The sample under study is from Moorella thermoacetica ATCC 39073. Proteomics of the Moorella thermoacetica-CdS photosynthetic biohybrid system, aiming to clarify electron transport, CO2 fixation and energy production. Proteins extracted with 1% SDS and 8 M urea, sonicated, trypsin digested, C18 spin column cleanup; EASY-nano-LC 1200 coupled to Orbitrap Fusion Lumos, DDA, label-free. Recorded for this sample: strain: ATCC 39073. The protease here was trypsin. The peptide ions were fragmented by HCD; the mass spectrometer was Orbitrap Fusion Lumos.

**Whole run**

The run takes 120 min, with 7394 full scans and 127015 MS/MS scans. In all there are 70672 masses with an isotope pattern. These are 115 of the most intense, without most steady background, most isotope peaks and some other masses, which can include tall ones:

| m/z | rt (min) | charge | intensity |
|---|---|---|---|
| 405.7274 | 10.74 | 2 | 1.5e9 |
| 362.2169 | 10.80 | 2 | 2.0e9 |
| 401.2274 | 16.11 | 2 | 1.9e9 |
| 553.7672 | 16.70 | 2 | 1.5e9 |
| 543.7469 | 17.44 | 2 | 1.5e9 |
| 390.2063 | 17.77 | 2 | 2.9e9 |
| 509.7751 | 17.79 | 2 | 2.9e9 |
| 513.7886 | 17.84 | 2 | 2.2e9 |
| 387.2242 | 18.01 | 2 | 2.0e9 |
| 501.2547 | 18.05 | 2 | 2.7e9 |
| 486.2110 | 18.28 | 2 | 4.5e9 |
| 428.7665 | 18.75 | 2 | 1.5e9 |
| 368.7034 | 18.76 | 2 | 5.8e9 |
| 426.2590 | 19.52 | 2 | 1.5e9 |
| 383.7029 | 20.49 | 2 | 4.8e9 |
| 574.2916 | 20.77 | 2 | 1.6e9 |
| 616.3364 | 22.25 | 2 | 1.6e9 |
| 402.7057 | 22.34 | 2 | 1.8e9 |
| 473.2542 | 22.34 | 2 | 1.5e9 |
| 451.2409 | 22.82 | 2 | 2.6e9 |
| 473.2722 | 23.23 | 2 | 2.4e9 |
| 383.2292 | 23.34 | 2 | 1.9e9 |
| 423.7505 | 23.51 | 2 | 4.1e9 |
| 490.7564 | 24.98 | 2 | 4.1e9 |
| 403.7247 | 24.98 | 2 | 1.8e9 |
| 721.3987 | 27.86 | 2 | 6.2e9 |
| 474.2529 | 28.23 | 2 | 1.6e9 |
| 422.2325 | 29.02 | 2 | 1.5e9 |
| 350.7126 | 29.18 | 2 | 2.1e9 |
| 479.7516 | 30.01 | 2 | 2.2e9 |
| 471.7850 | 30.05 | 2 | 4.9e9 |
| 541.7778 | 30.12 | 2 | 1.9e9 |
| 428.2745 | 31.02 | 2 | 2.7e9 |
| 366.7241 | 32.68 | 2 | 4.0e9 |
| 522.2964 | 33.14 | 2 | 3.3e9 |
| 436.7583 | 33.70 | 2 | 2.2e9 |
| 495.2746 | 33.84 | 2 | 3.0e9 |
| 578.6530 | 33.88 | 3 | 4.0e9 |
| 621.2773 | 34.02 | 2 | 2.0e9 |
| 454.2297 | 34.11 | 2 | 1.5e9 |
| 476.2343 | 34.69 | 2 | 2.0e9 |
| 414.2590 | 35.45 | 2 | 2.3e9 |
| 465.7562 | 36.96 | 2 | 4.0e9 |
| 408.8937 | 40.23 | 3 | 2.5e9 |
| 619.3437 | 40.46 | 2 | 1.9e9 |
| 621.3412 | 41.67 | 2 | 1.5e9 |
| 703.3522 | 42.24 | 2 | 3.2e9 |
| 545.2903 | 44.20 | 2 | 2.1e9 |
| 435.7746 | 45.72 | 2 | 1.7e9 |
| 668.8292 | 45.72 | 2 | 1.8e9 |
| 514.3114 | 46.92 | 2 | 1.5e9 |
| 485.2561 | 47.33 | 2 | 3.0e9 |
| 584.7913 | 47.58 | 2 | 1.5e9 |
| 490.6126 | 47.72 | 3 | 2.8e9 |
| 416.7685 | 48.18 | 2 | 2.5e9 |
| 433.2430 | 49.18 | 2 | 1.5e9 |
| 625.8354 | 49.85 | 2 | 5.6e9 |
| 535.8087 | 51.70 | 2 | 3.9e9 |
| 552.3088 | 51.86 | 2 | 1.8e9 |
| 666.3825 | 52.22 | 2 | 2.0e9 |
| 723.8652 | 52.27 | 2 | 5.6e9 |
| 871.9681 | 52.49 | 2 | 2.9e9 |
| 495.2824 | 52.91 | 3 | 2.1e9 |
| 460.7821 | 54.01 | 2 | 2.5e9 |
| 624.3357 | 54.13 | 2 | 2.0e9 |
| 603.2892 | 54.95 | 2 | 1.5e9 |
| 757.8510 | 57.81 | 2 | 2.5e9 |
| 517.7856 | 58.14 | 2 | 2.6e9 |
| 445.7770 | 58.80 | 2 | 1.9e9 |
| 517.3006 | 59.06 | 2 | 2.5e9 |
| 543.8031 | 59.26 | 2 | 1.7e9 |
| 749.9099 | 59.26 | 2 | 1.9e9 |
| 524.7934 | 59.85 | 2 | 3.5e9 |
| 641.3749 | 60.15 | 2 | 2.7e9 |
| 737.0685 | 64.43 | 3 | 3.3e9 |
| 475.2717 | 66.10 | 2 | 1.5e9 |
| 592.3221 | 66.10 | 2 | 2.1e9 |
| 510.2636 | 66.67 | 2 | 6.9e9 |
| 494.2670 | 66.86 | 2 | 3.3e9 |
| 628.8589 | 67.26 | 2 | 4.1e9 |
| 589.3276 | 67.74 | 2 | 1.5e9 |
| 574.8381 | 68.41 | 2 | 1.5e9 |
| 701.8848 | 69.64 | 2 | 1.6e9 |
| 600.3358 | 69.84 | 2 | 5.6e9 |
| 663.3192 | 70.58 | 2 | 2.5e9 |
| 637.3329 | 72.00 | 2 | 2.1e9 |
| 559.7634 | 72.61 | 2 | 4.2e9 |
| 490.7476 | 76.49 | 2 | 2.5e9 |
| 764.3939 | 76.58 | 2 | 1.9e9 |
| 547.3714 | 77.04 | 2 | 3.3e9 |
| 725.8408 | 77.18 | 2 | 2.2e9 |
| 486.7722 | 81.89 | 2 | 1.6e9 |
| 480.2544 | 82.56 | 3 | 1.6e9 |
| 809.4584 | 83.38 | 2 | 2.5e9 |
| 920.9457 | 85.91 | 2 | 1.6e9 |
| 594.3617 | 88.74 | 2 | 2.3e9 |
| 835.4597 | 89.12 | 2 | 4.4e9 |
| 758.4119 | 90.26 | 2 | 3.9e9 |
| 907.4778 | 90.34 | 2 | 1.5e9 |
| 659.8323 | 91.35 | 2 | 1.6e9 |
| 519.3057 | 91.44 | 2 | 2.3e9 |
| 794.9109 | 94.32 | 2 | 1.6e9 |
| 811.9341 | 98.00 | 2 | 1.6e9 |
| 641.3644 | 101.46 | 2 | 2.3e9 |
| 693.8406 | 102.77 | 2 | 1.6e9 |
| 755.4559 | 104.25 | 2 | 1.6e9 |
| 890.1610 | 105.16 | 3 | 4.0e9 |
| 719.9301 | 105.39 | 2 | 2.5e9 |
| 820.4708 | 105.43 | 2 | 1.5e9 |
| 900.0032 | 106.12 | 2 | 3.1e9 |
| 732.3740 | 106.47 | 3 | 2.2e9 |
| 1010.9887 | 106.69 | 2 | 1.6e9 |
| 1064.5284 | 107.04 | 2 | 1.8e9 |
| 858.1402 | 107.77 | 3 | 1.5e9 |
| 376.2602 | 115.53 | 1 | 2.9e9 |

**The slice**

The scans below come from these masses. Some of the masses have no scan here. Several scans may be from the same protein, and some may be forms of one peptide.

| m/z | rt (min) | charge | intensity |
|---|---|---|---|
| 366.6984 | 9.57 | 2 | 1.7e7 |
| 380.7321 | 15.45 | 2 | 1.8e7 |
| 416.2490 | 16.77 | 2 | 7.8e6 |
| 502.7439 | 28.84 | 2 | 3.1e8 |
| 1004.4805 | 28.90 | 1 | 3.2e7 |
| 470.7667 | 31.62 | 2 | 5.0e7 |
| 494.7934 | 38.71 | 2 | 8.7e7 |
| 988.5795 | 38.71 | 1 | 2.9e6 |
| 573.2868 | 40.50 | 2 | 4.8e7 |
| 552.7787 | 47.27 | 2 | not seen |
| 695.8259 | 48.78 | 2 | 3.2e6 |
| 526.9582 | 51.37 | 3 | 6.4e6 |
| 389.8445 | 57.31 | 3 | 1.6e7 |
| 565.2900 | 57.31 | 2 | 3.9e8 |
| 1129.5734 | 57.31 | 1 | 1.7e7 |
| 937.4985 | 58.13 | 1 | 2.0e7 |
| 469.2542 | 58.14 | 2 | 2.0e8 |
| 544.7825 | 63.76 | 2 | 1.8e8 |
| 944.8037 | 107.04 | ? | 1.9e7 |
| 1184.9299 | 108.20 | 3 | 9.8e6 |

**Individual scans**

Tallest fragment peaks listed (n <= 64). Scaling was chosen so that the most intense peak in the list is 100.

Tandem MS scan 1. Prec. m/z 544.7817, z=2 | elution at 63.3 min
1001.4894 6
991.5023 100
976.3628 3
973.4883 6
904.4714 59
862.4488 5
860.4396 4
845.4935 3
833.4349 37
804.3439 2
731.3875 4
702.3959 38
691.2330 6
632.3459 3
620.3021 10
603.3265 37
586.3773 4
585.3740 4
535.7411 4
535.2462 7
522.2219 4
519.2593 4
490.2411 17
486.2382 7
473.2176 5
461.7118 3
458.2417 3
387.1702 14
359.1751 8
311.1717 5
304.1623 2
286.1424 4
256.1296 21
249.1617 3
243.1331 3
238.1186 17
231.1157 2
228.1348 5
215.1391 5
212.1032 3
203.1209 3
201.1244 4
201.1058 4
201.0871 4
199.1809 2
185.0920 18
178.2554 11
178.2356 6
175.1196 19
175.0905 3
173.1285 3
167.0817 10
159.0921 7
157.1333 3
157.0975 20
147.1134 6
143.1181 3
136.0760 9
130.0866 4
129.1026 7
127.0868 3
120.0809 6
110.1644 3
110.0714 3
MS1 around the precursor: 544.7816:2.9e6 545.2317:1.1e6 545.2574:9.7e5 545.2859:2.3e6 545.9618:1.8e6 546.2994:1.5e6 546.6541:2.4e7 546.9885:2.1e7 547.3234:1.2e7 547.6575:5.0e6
Marked peaks: 157.10 is a2, 159.09 is imm(W), 167.08 is b2-18, 175.12 is y1, 185.09 is b2, 203.12 is MV-28 internal, 228.13 is a3, 231.12 is MV internal, 238.12 is b3-18, 256.13 is b3, 304.16 is y2, 359.18 is a4, 387.17 is b4, 458.24 is a5, 473.22 is y3-17, 486.24 is b5, 490.24 is y3, 603.33 is y4, 702.40 is y5, 833.43 is y6, 904.47 is y7, 973.49 is y8-18, 991.50 is y8
Proposed peptide: PSAMVIWER
Est. probability: 0.99
Protein: Sulfate exporter family transporter (Moth_1635, Q2RI02)

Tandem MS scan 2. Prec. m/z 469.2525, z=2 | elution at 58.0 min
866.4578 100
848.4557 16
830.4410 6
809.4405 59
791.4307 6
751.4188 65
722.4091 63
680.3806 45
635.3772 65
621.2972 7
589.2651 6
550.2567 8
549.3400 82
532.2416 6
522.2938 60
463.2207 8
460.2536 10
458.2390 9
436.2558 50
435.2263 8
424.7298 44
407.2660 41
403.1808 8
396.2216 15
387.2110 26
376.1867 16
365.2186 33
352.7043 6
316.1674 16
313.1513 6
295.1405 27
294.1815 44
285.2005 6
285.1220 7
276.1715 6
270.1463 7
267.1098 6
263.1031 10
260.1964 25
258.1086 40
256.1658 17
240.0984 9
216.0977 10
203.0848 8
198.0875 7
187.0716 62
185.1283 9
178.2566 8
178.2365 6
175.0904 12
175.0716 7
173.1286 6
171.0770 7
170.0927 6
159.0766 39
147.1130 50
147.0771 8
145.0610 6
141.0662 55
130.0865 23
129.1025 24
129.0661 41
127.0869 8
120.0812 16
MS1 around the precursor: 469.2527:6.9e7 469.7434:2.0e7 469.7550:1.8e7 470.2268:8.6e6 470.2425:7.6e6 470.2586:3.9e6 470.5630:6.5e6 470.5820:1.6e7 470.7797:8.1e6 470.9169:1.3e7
Marked peaks: 120.08 is imm(F), 129.07 is b2, 129.10 is y1-18, 130.09 is y1-17, 145.06 is GS internal, 147.08 is SS-28 internal, 147.11 is y1, 175.07 is SS internal, 198.09 is b3-18, 216.10 is b3, 260.20 is y2, 263.10 is DF internal, 285.12 is b4-18, 352.70 is y6-18(2+), 376.19 is LDF internal, 396.22 is y7-18(2+), 403.18 is SSLD internal, 407.27 is y3, 424.73 is y8-18(2+), 463.22 is SLDF internal, 522.29 is y4, 635.38 is y5, 722.41 is y6, 791.43 is y7-18, 809.44 is y7, 848.46 is y8-18, 866.46 is y8
Proposed peptide: AGSSLDFLK
Est. probability: 0.99
Protein: Sulfate exporter family transporter (Moth_1635, Q2RI02)
Another precursor seems to contribute: ADAMLAAFK, 2+, precursor 469.24. Ions: 187.07 is b2, 258.11 is b3, 294.18 is y2, 365.22 is y3, 436.26 is y4, 549.34 is y5, 680.38 is y6, 751.42 is y7

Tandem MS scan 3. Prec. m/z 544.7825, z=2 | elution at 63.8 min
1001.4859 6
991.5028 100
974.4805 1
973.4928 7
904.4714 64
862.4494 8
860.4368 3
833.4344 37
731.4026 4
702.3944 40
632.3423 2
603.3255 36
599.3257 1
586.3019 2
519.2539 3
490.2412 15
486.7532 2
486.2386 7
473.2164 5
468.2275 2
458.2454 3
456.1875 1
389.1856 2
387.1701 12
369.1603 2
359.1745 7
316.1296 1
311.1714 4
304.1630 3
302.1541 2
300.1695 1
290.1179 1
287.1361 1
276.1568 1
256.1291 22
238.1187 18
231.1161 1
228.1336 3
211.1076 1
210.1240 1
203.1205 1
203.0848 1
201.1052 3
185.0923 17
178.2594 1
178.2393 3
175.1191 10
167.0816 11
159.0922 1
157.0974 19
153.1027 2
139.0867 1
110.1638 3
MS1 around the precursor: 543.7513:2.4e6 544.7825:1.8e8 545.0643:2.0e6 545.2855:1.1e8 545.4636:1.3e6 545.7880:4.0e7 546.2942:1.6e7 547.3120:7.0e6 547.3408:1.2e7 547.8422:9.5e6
Same precursor as scan 1. The peaks in common include that scan's y1, y2, y3, y4, y5, y6, y7 and y8.
Marked peaks: 157.10 is a2, 159.09 is imm(W), 167.08 is b2-18, 175.12 is y1, 185.09 is b2, 203.08 is AM internal, 203.12 is MV-28 internal, 228.13 is a3, 231.12 is MV internal, 238.12 is b3-18, 256.13 is b3, 287.14 is y2-17, 290.12 is SAM internal, 300.17 is IW internal, 302.15 is AMV internal, 304.16 is y2, 316.13 is WE internal, 359.17 is a4, 369.16 is b4-18, 387.17 is b4, 389.19 is SAMV internal, 458.25 is a5, 468.23 is b5-18, 473.22 is y3-17, 486.24 is b5, 490.24 is y3, 586.30 is y4-17, 599.33 is b6, 603.33 is y4, 702.39 is y5, 833.43 is y6, 904.47 is y7, 973.49 is y8-18, 974.48 is y8-17, 991.50 is y8
Proposed peptide: PSAMVIWER
Est. probability: 0.99
Protein: Sulfate exporter family transporter (Moth_1635, Q2RI02)

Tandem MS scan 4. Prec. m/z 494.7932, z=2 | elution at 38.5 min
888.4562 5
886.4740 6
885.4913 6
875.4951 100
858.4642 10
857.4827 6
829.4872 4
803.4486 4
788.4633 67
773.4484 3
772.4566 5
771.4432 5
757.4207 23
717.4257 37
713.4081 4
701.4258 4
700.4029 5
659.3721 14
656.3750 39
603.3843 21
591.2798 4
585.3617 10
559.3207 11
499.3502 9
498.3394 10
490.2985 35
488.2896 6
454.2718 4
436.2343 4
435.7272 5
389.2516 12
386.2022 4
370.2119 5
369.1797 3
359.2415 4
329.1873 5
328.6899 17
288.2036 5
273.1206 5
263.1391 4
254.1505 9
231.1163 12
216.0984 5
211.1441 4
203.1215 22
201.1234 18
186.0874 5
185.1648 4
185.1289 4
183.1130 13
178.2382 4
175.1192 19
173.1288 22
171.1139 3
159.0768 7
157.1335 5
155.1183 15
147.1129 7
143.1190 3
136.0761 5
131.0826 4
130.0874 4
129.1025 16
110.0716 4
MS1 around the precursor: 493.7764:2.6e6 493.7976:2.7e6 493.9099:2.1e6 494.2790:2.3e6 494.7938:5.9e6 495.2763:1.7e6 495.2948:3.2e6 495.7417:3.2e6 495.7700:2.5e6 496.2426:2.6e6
Marked peaks: 131.08 is SA-28 internal, 159.08 is SA internal, 173.13 is a2, 175.12 is y1, 183.11 is b2-18, 186.09 is AN internal, 201.12 is b2, 254.15 is b3-18, 273.12 is SAN internal, 288.20 is y2, 369.18 is b4-17, 386.20 is b4, 389.25 is y3, 490.30 is y4, 603.38 is y5, 700.40 is y6-17, 717.43 is y6, 771.44 is y7-17, 788.46 is y7, 857.48 is y8-18, 858.46 is y8-17, 875.50 is y8
Proposed peptide: ISANLTTIR
Est. probability: 0.99
Protein: Sulfate exporter family transporter (Moth_1635, Q2RI02)

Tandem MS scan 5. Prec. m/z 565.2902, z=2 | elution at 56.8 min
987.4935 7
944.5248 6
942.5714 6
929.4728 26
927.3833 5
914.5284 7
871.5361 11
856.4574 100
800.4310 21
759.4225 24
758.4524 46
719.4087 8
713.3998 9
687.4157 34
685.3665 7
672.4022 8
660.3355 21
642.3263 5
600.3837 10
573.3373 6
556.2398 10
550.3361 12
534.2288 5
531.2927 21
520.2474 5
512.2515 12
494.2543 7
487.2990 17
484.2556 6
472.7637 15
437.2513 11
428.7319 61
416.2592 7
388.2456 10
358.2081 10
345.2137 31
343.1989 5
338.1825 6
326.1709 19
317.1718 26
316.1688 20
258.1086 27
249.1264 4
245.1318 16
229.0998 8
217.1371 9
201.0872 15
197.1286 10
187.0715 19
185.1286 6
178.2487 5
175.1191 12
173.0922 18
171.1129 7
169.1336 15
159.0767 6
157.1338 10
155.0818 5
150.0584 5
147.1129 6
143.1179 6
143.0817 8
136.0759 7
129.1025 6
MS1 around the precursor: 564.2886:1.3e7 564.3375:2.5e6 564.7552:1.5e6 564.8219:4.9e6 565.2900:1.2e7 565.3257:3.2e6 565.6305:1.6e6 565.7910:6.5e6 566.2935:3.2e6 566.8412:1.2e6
Marked peaks: 129.10 is y1-18, 143.08 is b2, 147.11 is y1, 326.17 is PVE internal, 345.21 is y3, 428.73 is y7(2+), 494.25 is y8(2+), 512.25 is PVEW internal, 531.29 is y4, 642.33 is y5-18, 660.34 is y5, 856.46 is y7, 987.49 is y8
Proposed peptide: AAMPVEWPTK
Est. probability: 0.99
Protein: Sulfate exporter family transporter (Moth_1635, Q2RI02)
Another precursor seems to contribute: GEALASIAAVAR, 2+, precursor 564.82. Ions: 175.12 is y1, 187.07 is b2, 258.11 is b3, 416.26 is y4, 487.30 is y5, 600.38 is y6, 687.42 is y7, 758.45 is y8, 871.54 is y9, 942.57 is y10

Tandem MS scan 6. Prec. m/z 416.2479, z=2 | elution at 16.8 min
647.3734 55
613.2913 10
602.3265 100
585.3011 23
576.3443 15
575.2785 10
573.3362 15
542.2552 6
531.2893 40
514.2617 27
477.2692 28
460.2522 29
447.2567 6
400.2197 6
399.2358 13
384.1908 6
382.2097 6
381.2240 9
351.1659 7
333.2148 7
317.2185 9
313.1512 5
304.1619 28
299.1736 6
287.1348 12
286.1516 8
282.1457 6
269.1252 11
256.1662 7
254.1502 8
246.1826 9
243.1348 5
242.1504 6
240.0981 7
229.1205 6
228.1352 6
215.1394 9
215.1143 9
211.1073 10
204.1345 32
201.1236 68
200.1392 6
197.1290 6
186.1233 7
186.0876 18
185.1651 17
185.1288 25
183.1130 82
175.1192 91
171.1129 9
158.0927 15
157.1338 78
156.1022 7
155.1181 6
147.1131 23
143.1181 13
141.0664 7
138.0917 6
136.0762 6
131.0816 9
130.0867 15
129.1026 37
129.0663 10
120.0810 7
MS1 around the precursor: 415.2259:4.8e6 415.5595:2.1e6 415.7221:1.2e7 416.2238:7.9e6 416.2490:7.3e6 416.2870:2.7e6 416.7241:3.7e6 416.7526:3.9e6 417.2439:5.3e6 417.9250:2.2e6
Marked peaks: 129.10 is y1-18, 130.09 is y1-17, 147.11 is y1, 157.13 is a2, 185.13 is b2, 228.14 is AVG internal, 246.18 is y2, 256.17 is b3, 333.21 is y3, 477.27 is y5, 576.34 is y6, 647.37 is y7
Proposed peptide: AIAVGSSVK
Est. probability: 0.90
Protein: Sulfate exporter family transporter (Moth_1635, Q2RI02)

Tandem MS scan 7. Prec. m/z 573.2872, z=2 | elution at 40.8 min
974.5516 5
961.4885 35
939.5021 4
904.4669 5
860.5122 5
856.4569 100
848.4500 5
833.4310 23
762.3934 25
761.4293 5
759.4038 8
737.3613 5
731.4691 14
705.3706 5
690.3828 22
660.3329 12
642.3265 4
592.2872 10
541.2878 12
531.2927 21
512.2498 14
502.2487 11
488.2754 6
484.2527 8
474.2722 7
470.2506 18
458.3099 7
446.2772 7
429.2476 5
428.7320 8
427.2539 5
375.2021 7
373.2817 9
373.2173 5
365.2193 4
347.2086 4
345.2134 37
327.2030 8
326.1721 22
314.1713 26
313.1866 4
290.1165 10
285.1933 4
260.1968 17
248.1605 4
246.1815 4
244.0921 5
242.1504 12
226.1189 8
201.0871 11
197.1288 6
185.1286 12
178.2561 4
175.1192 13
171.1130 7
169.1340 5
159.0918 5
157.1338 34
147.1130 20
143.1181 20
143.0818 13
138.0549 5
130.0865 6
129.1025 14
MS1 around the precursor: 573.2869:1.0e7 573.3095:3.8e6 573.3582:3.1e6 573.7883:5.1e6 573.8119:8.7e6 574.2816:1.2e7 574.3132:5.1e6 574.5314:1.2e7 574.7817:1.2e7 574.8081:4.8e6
Against scan 5, this peptide measures about 15.99 Da heavier. Recurring here: that scan's b2, y1, y3, y4, y5, y7 and y7(2+). Shifted by that mass, divided by the ion's charge: that scan's y8(2+) to 502.25.
Marked peaks: 129.10 is y1-18, 130.09 is y1-17, 143.08 is b2, 147.11 is y1, 159.09 is imm(W), 226.12 is b3-64, 248.16 is y2, 290.12 is b3, 326.17 is PVE internal, 327.20 is y3-18, 345.21 is y3, 428.73 is y7(2+), 470.25 is y8-64(2+), 502.25 is y8(2+), 512.25 is PVEW internal, 531.29 is y4, 541.29 is precursor-64(2+), 642.33 is y5-18, 660.33 is y5, 737.36 is b7-64, 759.40 is y6, 856.46 is y7
Proposed peptide: AAM(ox)PVEWPTK
Est. probability: 0.99
Protein: Sulfate exporter family transporter (Moth_1635, Q2RI02)

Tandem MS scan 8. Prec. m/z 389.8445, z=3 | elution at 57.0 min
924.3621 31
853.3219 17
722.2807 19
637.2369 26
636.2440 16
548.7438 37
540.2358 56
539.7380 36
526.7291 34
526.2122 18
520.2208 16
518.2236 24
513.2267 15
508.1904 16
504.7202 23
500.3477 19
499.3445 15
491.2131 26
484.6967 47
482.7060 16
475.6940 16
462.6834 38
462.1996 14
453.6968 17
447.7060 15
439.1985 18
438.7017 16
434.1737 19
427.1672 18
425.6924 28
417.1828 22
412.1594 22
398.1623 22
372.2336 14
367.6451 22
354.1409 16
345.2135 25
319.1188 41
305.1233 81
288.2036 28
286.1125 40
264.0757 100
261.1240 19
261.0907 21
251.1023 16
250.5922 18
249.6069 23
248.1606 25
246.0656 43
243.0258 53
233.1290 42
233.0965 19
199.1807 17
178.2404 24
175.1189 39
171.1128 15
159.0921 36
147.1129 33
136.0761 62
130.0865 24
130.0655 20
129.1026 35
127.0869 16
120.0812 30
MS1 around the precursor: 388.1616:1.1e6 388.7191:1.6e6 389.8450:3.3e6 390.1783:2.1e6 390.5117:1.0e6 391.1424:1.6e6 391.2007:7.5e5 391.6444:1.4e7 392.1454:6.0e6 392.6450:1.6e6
Relative to scan 5, the neutral mass is about 37.95 Da heavier. The peaks in common include scan 5's y1 and y3. Shifted by that mass, divided by the ion's charge: that scan's y7(2+) to 447.71, y8(2+) to 513.23.
Marked peaks: 129.10 is y1-18, 130.09 is y1-17, 147.11 is y1, 159.09 is imm(W), 248.16 is y2, 345.21 is y3, 438.70 is y7-18(2+), 447.71 is y7(2+), 513.23 is y8(2+), 539.74 is y9-18(2+), 540.24 is y9-17(2+), 548.74 is y9(2+), 637.24 is b6
Proposed peptide: AAMPVEWPTK and a calcium ion in place of two protons (+37.947 Da), position not fixed by the fragments
Est. probability: 0.90
Protein: Sulfate exporter family transporter (Moth_1635, Q2RI02)

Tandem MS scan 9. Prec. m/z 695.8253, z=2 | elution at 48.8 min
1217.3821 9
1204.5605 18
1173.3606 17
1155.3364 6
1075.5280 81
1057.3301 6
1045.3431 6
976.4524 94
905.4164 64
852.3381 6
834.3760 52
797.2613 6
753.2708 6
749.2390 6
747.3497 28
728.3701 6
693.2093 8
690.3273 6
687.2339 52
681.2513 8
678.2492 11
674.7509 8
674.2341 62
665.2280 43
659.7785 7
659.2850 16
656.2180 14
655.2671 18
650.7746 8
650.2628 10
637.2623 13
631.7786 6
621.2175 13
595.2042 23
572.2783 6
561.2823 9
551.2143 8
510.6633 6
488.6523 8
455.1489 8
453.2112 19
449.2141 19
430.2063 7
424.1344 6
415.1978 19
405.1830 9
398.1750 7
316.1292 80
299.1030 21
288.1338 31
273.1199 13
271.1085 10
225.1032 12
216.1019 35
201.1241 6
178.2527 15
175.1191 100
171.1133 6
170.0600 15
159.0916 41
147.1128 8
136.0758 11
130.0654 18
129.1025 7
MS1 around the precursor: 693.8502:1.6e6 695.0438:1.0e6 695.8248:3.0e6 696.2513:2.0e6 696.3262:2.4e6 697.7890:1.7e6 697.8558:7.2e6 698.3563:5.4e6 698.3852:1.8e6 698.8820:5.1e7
Marked peaks: 159.09 is imm(W), 171.11 is VA internal, 288.13 is a2, 316.13 is b2, 405.18 is y4, 415.20 is b3, 430.21 is SGER internal, 453.21 is y9(2+), 561.28 is y5, 690.33 is y6, 747.35 is y7, 834.38 is y8, 905.42 is y9, 976.45 is y10, 1075.53 is y11, 1204.56 is y12
Proposed peptide: WEVAASGERPSAM
Est. probability: 0.99
Protein: Sulfate exporter family transporter (Moth_1635, Q2RI02)

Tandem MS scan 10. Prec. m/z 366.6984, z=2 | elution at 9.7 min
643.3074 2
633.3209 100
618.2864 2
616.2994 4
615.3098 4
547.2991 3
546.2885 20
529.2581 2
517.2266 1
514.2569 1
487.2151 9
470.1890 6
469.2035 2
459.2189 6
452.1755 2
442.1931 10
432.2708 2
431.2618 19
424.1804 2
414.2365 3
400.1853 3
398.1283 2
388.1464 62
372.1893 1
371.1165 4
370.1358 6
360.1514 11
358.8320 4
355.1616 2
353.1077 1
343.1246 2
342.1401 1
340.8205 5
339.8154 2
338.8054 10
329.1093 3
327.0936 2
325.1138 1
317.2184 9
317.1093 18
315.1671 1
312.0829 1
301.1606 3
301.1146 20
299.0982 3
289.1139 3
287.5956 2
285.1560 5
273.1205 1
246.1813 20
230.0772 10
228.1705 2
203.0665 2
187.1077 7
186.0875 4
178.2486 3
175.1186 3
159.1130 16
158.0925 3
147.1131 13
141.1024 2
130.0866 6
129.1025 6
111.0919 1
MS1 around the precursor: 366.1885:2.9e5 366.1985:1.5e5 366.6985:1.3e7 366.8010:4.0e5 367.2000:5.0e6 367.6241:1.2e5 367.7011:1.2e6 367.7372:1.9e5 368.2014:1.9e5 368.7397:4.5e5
Marked peaks: 129.10 is y1-18, 130.09 is y1-17, 147.11 is y1, 158.09 is NA-28 internal, 159.11 is a2, 186.09 is NA internal, 187.11 is b2, 203.07 is SD internal, 228.17 is y2-18, 230.08 is DN internal, 246.18 is y2, 285.16 is NAV internal, 299.10 is SDN-18 internal, 301.11 is DNA internal, 317.11 is SDN internal, 317.22 is y3, 388.15 is SDNA internal, 400.19 is DNAV internal, 414.24 is y4-17, 431.26 is y4, 459.22 is a5, 469.20 is b5-18, 470.19 is b5-17, 487.22 is b5, 529.26 is y5-17, 546.29 is y5, 615.31 is y6-18, 616.30 is y6-17, 633.32 is y6
Proposed peptide: VSDNAVK
Est. probability: 0.99
Protein: Sulfate exporter family transporter (Moth_1635, Q2RI02)

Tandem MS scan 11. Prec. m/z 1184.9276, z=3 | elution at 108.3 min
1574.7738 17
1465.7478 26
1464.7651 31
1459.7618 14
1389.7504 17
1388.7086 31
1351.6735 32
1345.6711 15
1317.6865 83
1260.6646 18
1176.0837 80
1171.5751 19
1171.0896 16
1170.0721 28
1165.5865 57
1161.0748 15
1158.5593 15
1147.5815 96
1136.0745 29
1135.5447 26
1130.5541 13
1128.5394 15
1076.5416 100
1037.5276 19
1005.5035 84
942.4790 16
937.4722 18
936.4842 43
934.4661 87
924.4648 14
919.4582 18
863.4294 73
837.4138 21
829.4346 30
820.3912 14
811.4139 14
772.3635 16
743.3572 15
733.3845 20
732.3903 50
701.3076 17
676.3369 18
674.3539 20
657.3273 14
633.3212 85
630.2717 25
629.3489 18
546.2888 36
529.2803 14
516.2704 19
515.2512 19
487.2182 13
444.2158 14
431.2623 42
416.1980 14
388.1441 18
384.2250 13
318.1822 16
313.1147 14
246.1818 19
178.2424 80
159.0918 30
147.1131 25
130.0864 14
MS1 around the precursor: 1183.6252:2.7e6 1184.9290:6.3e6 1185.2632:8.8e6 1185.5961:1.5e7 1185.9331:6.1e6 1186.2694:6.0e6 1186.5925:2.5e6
Relative to scan 10, the neutral mass is about 2820.38 Da heavier. Recurring here: that scan's y1, y2, y5 and y6.
Marked peaks: 130.09 is y1-17, 147.11 is y1, 159.09 is imm(W), 246.18 is y2, 318.18 is b3, 388.14 is SDNA internal, 431.26 is b4, 546.29 is y5, 633.32 is y6, 657.33 is b6-17, 674.35 is b6, 732.39 is y7, 820.39 is b7-17, 837.41 is b7, 863.43 is y8, 919.46 is b8-17, 934.47 is y9, 936.48 is b8, 1005.50 is y10, 1037.53 is b9, 1076.54 is y11, 1130.55 is y12-17, 1147.58 is y12, 1165.59 is b11, 1260.66 is y13, 1317.69 is y14, 1351.67 is b12, 1459.76 is y16, 1464.77 is b13, 1574.77 is y17
Proposed peptide: LFGLNEYVTGAWIGGSELADAAGLAAAAMVSDNAVK
Est. probability: 0.99
Protein: Sulfate exporter family transporter (Moth_1635, Q2RI02)

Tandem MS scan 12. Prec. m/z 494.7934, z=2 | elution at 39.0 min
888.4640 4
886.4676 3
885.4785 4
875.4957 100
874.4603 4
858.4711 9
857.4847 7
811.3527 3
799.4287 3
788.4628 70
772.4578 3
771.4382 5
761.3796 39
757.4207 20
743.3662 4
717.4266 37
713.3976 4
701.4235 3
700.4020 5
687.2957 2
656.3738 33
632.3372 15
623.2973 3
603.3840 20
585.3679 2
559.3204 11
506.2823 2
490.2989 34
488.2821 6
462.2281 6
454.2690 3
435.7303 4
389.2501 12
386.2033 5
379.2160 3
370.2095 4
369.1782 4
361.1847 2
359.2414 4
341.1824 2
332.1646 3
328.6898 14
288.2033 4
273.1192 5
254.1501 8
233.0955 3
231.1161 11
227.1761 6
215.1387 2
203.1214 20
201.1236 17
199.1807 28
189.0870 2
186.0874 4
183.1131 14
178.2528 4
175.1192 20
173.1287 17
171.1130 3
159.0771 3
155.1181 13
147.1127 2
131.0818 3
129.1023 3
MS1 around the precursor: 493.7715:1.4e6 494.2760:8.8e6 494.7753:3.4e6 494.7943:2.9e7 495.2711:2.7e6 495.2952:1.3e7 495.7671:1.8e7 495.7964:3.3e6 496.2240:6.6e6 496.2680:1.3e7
The same precursor as scan 4. Shared peaks include scan 4's y1, y2, y3, y4, y5, y6, y7 and y8.
Marked peaks: 131.08 is SA-28 internal, 159.08 is SA internal, 173.13 is a2, 175.12 is y1, 183.11 is b2-18, 186.09 is AN internal, 201.12 is b2, 215.14 is LT internal, 254.15 is b3-18, 273.12 is SAN internal, 288.20 is y2, 369.18 is b4-17, 386.20 is b4, 389.25 is y3, 490.30 is y4, 585.37 is y5-18, 603.38 is y5, 700.40 is y6-17, 717.43 is y6, 771.44 is y7-17, 788.46 is y7, 857.48 is y8-18, 858.47 is y8-17, 875.50 is y8
Proposed peptide: ISANLTTIR
Est. probability: 0.99
Protein: Sulfate exporter family transporter (Moth_1635, Q2RI02)

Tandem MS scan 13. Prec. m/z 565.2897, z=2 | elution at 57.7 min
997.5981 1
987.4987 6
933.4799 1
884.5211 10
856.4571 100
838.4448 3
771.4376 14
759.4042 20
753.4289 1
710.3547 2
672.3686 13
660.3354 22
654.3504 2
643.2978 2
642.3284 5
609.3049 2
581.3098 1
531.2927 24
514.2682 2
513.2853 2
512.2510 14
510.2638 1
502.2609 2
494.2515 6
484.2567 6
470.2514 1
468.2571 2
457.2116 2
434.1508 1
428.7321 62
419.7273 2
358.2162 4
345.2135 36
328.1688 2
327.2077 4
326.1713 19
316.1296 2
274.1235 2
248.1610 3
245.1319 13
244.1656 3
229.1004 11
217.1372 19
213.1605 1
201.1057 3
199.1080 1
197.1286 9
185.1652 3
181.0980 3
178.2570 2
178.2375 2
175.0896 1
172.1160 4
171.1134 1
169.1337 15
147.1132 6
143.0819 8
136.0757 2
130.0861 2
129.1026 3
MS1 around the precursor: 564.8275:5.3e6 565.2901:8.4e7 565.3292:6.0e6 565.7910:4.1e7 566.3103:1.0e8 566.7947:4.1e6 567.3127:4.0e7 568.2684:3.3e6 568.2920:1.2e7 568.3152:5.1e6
The same precursor as scan 5. The peaks in common include that scan's y1, y3, y4, y5, y7, y7(2+), y8 and y8(2+).
Marked peaks: 129.10 is y1-18, 130.09 is y1-17, 143.08 is b2, 147.11 is y1, 169.13 is PV-28 internal, 171.11 is PT-28 internal, 181.10 is PT-18 internal, 197.13 is PV internal, 199.11 is PT internal, 201.11 is MP-28 internal, 229.10 is MP internal, 248.16 is y2, 274.12 is b3, 316.13 is EW internal, 326.17 is PVE internal, 328.17 is MPV internal, 345.21 is y3, 419.73 is y7-18(2+), 428.73 is y7(2+), 457.21 is MPVE internal, 494.25 is y8(2+), 512.25 is PVEW internal, 513.29 is y4-18, 514.27 is y4-17, 531.29 is y4, 609.30 is PVEWP internal, 642.33 is y5-18, 660.34 is y5, 710.35 is PVEWPT internal, 759.40 is y6, 838.44 is y7-18, 856.46 is y7, 987.50 is y8
Proposed peptide: AAMPVEWPTK
Est. probability: 0.99
Protein: Sulfate exporter family transporter (Moth_1635, Q2RI02)
Another precursor seems to contribute: MLIVGLNGSPK, 2+, precursor 564.83. Ions: 244.17 is y2, 245.13 is b2, 358.22 is b3, 502.26 is y5, 672.37 is y7, 771.44 is y8, 884.52 is y9, 997.60 is y10

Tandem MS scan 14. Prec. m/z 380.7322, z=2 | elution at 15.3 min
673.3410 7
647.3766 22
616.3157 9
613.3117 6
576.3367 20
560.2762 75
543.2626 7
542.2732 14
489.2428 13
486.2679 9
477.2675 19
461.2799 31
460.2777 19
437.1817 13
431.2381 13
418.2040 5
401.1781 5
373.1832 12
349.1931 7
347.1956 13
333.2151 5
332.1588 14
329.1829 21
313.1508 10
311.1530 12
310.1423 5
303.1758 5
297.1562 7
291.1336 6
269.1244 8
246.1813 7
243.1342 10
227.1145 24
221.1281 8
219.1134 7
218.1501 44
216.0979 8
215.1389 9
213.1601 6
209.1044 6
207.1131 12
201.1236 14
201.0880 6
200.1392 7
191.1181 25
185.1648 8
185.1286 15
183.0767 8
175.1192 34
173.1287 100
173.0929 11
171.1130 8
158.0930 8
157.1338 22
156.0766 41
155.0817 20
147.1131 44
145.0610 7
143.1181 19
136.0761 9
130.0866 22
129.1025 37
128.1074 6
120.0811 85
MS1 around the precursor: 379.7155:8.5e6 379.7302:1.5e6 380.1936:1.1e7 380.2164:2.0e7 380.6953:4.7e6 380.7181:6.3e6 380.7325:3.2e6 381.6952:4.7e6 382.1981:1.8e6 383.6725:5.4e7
Compared with scan 6, this peptide measures about 71.03 Da lighter. The peaks in common include that scan's y1, y2, y3, y5, y6 and y7. Shifted by that mass: that scan's b3 to 185.13 (b2 here).
Marked peaks: 129.10 is y1-18, 130.09 is y1-17, 147.11 is y1, 157.13 is a2, 185.13 is b2, 246.18 is y2, 333.22 is y3, 477.27 is y5, 576.34 is y6, 647.38 is y7
Proposed peptide: IAVGSSVK
Est. probability: 0.99
Protein: Sulfate exporter family transporter (Moth_1635, Q2RI02)

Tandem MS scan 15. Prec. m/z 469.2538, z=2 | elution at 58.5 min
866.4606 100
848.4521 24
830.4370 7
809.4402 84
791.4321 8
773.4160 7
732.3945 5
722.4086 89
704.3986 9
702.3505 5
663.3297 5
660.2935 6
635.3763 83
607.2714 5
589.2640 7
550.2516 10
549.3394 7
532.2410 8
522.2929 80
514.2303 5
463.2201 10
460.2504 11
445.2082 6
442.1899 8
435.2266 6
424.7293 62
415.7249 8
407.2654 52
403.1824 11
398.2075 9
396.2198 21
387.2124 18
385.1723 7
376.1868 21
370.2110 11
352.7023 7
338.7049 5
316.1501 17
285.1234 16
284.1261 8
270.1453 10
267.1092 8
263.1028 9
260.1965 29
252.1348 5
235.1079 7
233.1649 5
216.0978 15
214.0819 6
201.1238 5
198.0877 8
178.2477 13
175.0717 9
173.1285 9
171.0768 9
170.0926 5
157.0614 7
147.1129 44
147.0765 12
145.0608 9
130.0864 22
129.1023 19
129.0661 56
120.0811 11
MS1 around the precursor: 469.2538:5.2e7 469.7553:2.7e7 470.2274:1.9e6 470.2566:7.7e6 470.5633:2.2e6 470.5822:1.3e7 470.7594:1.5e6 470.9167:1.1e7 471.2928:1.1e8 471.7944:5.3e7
Same precursor as scan 2 and at about the same time. Shared peaks include scan 2's y1, y2, y3, y4, y5, y6, y7 and y8.
Marked peaks: 120.08 is imm(F), 129.07 is b2, 129.10 is y1-18, 130.09 is y1-17, 145.06 is GS internal, 147.08 is SS-28 internal, 147.11 is y1, 157.06 is SS-18 internal, 173.13 is SL-28 internal, 175.07 is SS internal, 198.09 is b3-18, 201.12 is SL internal, 216.10 is b3, 235.11 is DF-28 internal, 260.20 is y2, 263.10 is DF internal, 316.15 is SLD internal, 352.70 is y6-18(2+), 376.19 is LDF internal, 396.22 is y7-18(2+), 398.21 is b5-18, 403.18 is SSLD internal, 407.27 is y3, 424.73 is y8-18(2+), 460.25 is precursor-18(2+), 463.22 is SLDF internal, 522.29 is y4, 635.38 is y5, 660.29 is b7-18, 704.40 is y6-18, 722.41 is y6, 791.43 is y7-18, 809.44 is y7, 848.45 is y8-18, 866.46 is y8
Proposed peptide: AGSSLDFLK
Est. probability: 0.99
Protein: Sulfate exporter family transporter (Moth_1635, Q2RI02)

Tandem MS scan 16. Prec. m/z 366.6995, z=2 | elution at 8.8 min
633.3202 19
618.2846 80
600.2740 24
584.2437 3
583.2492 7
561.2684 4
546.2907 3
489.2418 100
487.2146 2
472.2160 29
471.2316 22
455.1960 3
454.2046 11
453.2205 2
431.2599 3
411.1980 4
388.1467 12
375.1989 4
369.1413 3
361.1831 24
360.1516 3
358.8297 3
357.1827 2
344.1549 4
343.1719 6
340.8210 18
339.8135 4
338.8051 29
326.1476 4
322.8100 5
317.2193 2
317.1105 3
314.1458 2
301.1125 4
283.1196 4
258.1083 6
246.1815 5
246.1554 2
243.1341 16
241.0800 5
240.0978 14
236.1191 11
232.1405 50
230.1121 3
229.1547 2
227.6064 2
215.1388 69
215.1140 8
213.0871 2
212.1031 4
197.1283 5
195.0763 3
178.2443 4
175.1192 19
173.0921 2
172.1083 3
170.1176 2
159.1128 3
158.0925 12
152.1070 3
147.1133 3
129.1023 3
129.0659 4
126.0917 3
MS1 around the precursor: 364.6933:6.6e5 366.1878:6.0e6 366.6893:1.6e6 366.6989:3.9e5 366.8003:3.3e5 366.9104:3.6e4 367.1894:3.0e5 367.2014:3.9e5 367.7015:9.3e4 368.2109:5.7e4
Same precursor as scan 10. The peaks in common include scan 10's b5, y1, y2, y3, y4, y5 and y6.
Marked peaks: 129.10 is y1-18, 147.11 is y1, 159.11 is a2, 229.15 is y2-17, 246.18 is y2, 317.22 is y3, 431.26 is y4, 487.21 is b5, 546.29 is y5, 633.32 is y6
Proposed peptide: VSDNAVK
Est. probability: 0.90
Protein: Sulfate exporter family transporter (Moth_1635, Q2RI02)

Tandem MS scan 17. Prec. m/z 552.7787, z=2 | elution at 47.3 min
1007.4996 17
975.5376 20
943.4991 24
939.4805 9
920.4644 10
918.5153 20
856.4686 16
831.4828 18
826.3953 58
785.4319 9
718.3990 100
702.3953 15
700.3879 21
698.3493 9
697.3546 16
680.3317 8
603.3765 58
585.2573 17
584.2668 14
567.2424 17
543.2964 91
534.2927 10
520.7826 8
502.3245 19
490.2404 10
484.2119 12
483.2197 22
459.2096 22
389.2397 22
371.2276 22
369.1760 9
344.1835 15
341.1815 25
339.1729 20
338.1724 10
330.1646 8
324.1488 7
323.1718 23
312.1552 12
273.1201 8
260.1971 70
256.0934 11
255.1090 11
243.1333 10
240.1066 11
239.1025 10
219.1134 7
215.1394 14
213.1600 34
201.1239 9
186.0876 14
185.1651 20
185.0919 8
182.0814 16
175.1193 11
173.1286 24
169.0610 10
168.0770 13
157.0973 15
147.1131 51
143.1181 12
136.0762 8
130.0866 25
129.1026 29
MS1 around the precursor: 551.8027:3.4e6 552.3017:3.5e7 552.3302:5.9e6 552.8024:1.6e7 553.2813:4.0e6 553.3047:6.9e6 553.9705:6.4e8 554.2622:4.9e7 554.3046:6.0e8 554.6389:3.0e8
Compared with scan 3, this peptide measures about 15.99 Da heavier. Shared peaks include scan 3's b2, y1, y3 and y5. Moved by the same mass: that scan's y7 to 920.46, y8 to 1007.50.
Marked peaks: 157.10 is a2, 175.12 is y1, 185.09 is b2, 490.24 is y3, 520.78 is precursor-64(2+), 702.40 is y5, 785.43 is y6-64, 856.47 is y7-64, 920.46 is y7, 943.50 is y8-64, 1007.50 is y8
Proposed peptide: PSAM(ox)VIWER
Est. probability: 0.75
Protein: Sulfate exporter family transporter (Moth_1635, Q2RI02), if the peptide is right

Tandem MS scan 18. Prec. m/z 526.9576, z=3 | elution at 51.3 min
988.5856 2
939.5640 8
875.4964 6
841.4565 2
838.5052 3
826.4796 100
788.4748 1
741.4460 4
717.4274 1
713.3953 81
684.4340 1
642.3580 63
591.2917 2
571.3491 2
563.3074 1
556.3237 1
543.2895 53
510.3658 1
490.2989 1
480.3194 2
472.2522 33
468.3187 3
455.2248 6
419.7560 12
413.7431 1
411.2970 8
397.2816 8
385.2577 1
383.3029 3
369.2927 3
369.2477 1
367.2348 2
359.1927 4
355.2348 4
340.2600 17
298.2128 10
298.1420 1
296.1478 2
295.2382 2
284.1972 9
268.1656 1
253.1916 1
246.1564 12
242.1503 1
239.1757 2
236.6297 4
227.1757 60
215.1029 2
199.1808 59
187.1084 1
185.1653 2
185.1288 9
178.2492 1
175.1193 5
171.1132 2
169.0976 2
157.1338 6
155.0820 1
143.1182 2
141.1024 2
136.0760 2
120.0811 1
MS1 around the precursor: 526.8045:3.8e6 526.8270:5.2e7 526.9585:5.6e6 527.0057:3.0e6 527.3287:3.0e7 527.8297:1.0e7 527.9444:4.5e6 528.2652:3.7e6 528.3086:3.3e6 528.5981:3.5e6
Against scan 12, the neutral mass is about 590.28 Da heavier. Recurring here: scan 12's y1, y4, y6 and y8.
Marked peaks: 141.10 is a2, 169.10 is b2, 175.12 is y1, 268.17 is b3, 296.15 is b6(2+), 490.30 is y4, 591.29 is b6, 717.43 is y6, 875.50 is y8, 988.59 is y9
Proposed peptide: PAVDAHISANLTTIR
Est. probability: 0.85
Protein: Sulfate exporter family transporter (Moth_1635, Q2RI02)

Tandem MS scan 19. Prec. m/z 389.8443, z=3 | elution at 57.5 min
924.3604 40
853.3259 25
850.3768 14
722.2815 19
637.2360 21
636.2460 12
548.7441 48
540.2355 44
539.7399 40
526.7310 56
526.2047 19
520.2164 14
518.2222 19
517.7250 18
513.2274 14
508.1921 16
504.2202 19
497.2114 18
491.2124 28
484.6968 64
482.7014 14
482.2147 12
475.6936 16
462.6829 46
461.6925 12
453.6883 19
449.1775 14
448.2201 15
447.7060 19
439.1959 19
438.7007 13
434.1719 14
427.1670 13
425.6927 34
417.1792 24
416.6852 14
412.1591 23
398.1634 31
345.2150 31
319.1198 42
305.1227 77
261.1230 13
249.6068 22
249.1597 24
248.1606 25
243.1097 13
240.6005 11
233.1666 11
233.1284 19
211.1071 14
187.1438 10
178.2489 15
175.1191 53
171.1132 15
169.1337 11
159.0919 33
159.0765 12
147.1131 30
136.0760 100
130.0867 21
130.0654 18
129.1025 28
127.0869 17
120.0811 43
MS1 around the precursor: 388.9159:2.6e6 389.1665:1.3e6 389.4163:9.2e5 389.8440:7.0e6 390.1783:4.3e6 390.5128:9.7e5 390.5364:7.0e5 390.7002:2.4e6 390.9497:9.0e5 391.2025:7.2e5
Same precursor as scan 8. The peaks in common include scan 8's b6, y1, y2, y3, y7(2+), y8(2+) and y9(2+).
Marked peaks: 129.10 is y1-18, 130.09 is y1-17, 147.11 is y1, 159.09 is imm(W), 248.16 is y2, 345.22 is y3, 438.70 is y7-18(2+), 439.20 is y7-17(2+), 447.71 is y7(2+), 504.22 is y8-18(2+), 513.23 is y8(2+), 539.74 is y9-18(2+), 540.24 is y9-17(2+), 548.74 is y9(2+), 637.24 is b6
Proposed peptide: AAMPVEWPTK plus a calcium ion in place of two protons (+37.947 Da), site not determined
Est. probability: 0.90
Protein: Sulfate exporter family transporter (Moth_1635, Q2RI02)

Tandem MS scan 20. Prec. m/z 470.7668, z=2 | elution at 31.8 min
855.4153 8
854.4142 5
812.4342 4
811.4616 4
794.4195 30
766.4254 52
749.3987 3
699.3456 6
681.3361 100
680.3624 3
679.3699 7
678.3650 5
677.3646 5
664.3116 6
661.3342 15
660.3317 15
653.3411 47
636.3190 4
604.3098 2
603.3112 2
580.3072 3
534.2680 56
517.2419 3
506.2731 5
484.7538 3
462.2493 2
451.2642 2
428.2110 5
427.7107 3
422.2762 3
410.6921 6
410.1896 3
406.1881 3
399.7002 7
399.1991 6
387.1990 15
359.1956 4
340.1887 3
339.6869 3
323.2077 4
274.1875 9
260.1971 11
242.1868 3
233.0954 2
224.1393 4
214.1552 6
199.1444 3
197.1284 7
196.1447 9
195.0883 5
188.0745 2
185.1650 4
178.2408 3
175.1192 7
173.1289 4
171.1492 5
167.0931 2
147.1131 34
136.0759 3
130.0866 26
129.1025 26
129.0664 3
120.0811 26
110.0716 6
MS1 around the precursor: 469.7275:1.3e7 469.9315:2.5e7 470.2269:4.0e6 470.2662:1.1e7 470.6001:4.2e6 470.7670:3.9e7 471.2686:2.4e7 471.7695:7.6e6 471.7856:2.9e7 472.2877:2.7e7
Marked peaks: 120.08 is imm(F), 129.10 is y1-18, 130.09 is y1-17, 147.11 is y1, 242.19 is y2-18, 260.20 is y2, 387.20 is b3, 462.25 is precursor-17(2+), 506.27 is a4, 517.24 is b4-17, 534.27 is b4, 653.34 is a5, 664.31 is b5-17, 681.34 is b5, 766.43 is a6, 794.42 is b6
Proposed peptide: RTEFFIK
Est. probability: 0.98
Protein: Sulfate exporter family transporter (Moth_1635, Q2RI02)

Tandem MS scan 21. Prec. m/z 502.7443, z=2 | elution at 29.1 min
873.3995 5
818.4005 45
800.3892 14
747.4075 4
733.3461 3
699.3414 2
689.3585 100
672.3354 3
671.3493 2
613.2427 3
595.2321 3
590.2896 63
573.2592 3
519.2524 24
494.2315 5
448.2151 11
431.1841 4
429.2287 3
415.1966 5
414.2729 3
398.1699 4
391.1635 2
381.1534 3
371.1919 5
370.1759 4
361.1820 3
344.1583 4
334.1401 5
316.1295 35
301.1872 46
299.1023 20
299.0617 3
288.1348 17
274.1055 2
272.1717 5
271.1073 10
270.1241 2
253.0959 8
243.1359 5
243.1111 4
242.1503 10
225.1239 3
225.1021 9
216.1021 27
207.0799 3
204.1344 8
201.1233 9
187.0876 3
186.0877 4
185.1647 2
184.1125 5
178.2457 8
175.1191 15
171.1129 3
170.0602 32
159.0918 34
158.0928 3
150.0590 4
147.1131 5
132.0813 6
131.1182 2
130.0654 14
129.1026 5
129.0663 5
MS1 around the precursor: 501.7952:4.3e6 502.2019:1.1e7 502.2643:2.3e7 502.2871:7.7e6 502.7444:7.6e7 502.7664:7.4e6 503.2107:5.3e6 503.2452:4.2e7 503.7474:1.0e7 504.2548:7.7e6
Compared with scan 9, the neutral mass is about 386.16 Da lighter. Shared peaks include that scan's b2 and b3. Moved by the same mass: scan 9's y5 to 175.12 (y1 here), y7 to 361.18 (y3 here), y8 to 448.22 (y4 here), y9 to 519.25 (y5 here), y10 to 590.29 (y6 here).
Marked peaks: 158.09 is y1-17, 159.09 is imm(W), 171.11 is VA internal, 175.12 is y1, 242.15 is VAA internal, 274.11 is SGE internal, 288.13 is a2, 316.13 is b2, 344.16 is y3-17, 361.18 is y3, 371.19 is EVAA internal, 415.20 is b3, 431.18 is y4-17, 448.22 is y4, 494.23 is precursor-17(2+), 519.25 is y5, 573.26 is y6-17, 590.29 is y6, 671.35 is y7-18, 672.34 is y7-17, 689.36 is y7, 800.39 is y8-18, 818.40 is y8
Proposed peptide: WEVAASGER
Est. probability: 0.99
Protein: Sulfate exporter family transporter (Moth_1635, Q2RI02)

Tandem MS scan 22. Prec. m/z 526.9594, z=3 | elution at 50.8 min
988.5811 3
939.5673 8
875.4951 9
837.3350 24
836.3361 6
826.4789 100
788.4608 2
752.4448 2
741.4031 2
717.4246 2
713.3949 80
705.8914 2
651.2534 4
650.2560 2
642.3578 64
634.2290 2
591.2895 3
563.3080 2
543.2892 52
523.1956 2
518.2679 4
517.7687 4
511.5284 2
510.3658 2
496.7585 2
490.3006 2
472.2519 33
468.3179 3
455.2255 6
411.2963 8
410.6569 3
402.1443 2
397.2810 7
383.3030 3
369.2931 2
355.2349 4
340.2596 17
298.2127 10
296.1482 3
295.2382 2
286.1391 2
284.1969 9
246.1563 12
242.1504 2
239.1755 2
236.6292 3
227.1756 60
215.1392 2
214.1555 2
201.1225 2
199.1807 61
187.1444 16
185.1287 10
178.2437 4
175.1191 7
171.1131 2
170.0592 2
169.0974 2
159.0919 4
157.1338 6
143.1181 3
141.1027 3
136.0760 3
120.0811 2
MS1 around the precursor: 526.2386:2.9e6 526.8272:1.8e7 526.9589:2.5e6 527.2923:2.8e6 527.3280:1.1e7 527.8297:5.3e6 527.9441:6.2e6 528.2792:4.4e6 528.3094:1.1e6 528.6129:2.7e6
The same precursor as scan 18. The peaks in common include scan 18's b2, b6, b6(2+), y1, y4, y6, y8 and y9.
Marked peaks: 141.10 is a2, 169.10 is b2, 175.12 is y1, 296.15 is b6(2+), 490.30 is y4, 591.29 is b6, 705.89 is y13(2+), 717.42 is y6, 741.40 is y14(2+), 788.46 is y7, 875.50 is y8, 988.58 is y9
Proposed peptide: PAVDAHISANLTTIR
Est. probability: 0.80
Protein: Sulfate exporter family transporter (Moth_1635, Q2RI02), if the peptide is right

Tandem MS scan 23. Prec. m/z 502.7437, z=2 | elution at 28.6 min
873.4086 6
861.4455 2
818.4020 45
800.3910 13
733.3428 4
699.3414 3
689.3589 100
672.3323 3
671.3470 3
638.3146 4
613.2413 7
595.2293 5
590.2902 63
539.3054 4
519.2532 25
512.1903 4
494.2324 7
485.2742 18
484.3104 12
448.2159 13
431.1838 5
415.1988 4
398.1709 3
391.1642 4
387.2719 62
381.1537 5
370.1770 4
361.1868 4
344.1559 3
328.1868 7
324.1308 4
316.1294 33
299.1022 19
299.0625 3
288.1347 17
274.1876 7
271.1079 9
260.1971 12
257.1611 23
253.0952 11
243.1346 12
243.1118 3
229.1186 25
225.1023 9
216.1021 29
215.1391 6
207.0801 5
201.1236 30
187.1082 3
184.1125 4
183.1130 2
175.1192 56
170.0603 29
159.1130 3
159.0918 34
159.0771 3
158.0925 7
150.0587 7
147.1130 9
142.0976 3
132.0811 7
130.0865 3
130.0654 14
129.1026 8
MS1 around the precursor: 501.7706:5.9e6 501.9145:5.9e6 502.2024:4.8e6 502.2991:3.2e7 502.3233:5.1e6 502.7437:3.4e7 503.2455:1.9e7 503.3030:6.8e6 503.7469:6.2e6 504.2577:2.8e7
Same precursor as scan 21 and at about the same time. The peaks in common include that scan's b3, y1, y3, y4, y5, y6, y7 and y8.
Marked peaks: 158.09 is y1-17, 159.08 is AS internal, 159.09 is imm(W), 175.12 is y1, 201.12 is EV-28 internal, 229.12 is EV internal, 288.13 is a2, 316.13 is b2, 344.16 is y3-17, 361.19 is y3, 415.20 is b3, 448.22 is y4, 494.23 is precursor-17(2+), 519.25 is y5, 590.29 is y6, 671.35 is y7-18, 672.33 is y7-17, 689.36 is y7, 800.39 is y8-18, 818.40 is y8
Proposed peptide: WEVAASGER
Est. probability: 0.99
Protein: Sulfate exporter family transporter (Moth_1635, Q2RI02)

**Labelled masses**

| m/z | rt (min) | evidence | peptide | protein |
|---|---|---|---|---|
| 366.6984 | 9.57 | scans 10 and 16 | VSDNAVK | Sulfate exporter family transporter (Q2RI02) |
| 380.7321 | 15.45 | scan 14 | IAVGSSVK | Sulfate exporter family transporter (Q2RI02) |
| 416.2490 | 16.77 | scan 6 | AIAVGSSVK | Sulfate exporter family transporter (Q2RI02) |
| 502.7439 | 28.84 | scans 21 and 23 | WEVAASGER | Sulfate exporter family transporter (Q2RI02) |
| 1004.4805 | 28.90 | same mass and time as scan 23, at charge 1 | WEVAASGER | Sulfate exporter family transporter (Q2RI02) |
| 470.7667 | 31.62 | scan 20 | RTEFFIK | Sulfate exporter family transporter (Q2RI02) |
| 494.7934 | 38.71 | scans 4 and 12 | ISANLTTIR | Sulfate exporter family transporter (Q2RI02) |
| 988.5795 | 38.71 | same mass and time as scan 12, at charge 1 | ISANLTTIR | Sulfate exporter family transporter (Q2RI02) |
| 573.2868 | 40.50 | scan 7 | AAM(ox)PVEWPTK | Sulfate exporter family transporter (Q2RI02) |
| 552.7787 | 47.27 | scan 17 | PSAM(ox)VIWER (uncertain) | Sulfate exporter family transporter (Q2RI02), if the peptide is right |
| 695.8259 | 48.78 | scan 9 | WEVAASGERPSAM | Sulfate exporter family transporter (Q2RI02) |
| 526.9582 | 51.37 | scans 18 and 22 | PAVDAHISANLTTIR | Sulfate exporter family transporter (Q2RI02) |
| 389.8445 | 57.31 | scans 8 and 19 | AAMPVEWPTK with a calcium ion in place of two protons (+37.947 Da) (unlocalised) | Sulfate exporter family transporter (Q2RI02) |
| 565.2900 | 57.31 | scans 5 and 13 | AAMPVEWPTK | Sulfate exporter family transporter (Q2RI02) |
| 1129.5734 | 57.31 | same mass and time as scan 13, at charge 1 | AAMPVEWPTK | Sulfate exporter family transporter (Q2RI02) |
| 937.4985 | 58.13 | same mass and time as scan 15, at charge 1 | AGSSLDFLK | Sulfate exporter family transporter (Q2RI02) |
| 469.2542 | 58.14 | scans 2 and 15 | AGSSLDFLK | Sulfate exporter family transporter (Q2RI02) |
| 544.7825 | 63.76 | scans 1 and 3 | PSAMVIWER | Sulfate exporter family transporter (Q2RI02) |
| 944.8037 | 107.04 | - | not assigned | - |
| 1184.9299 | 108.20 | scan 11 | LFGLNEYVTGAWIGGSELADAAGLAAAAMVSDNAVK | Sulfate exporter family transporter (Q2RI02) |

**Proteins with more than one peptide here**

- Scans 1, 2, 3, 4, 5, 6, 7, 8, 9, 10, 11, 12, 13, 14, 15, 16, 18, 19, 20, 21 and 23: 12 peptides of Sulfate exporter family transporter (Moth_1635, Q2RI02). These scans cover residues 35-53, 148-154, 220-228, 258-293, 321-338 and 363-377 of its 436 residues. Scans 17 and 22 may belong here too.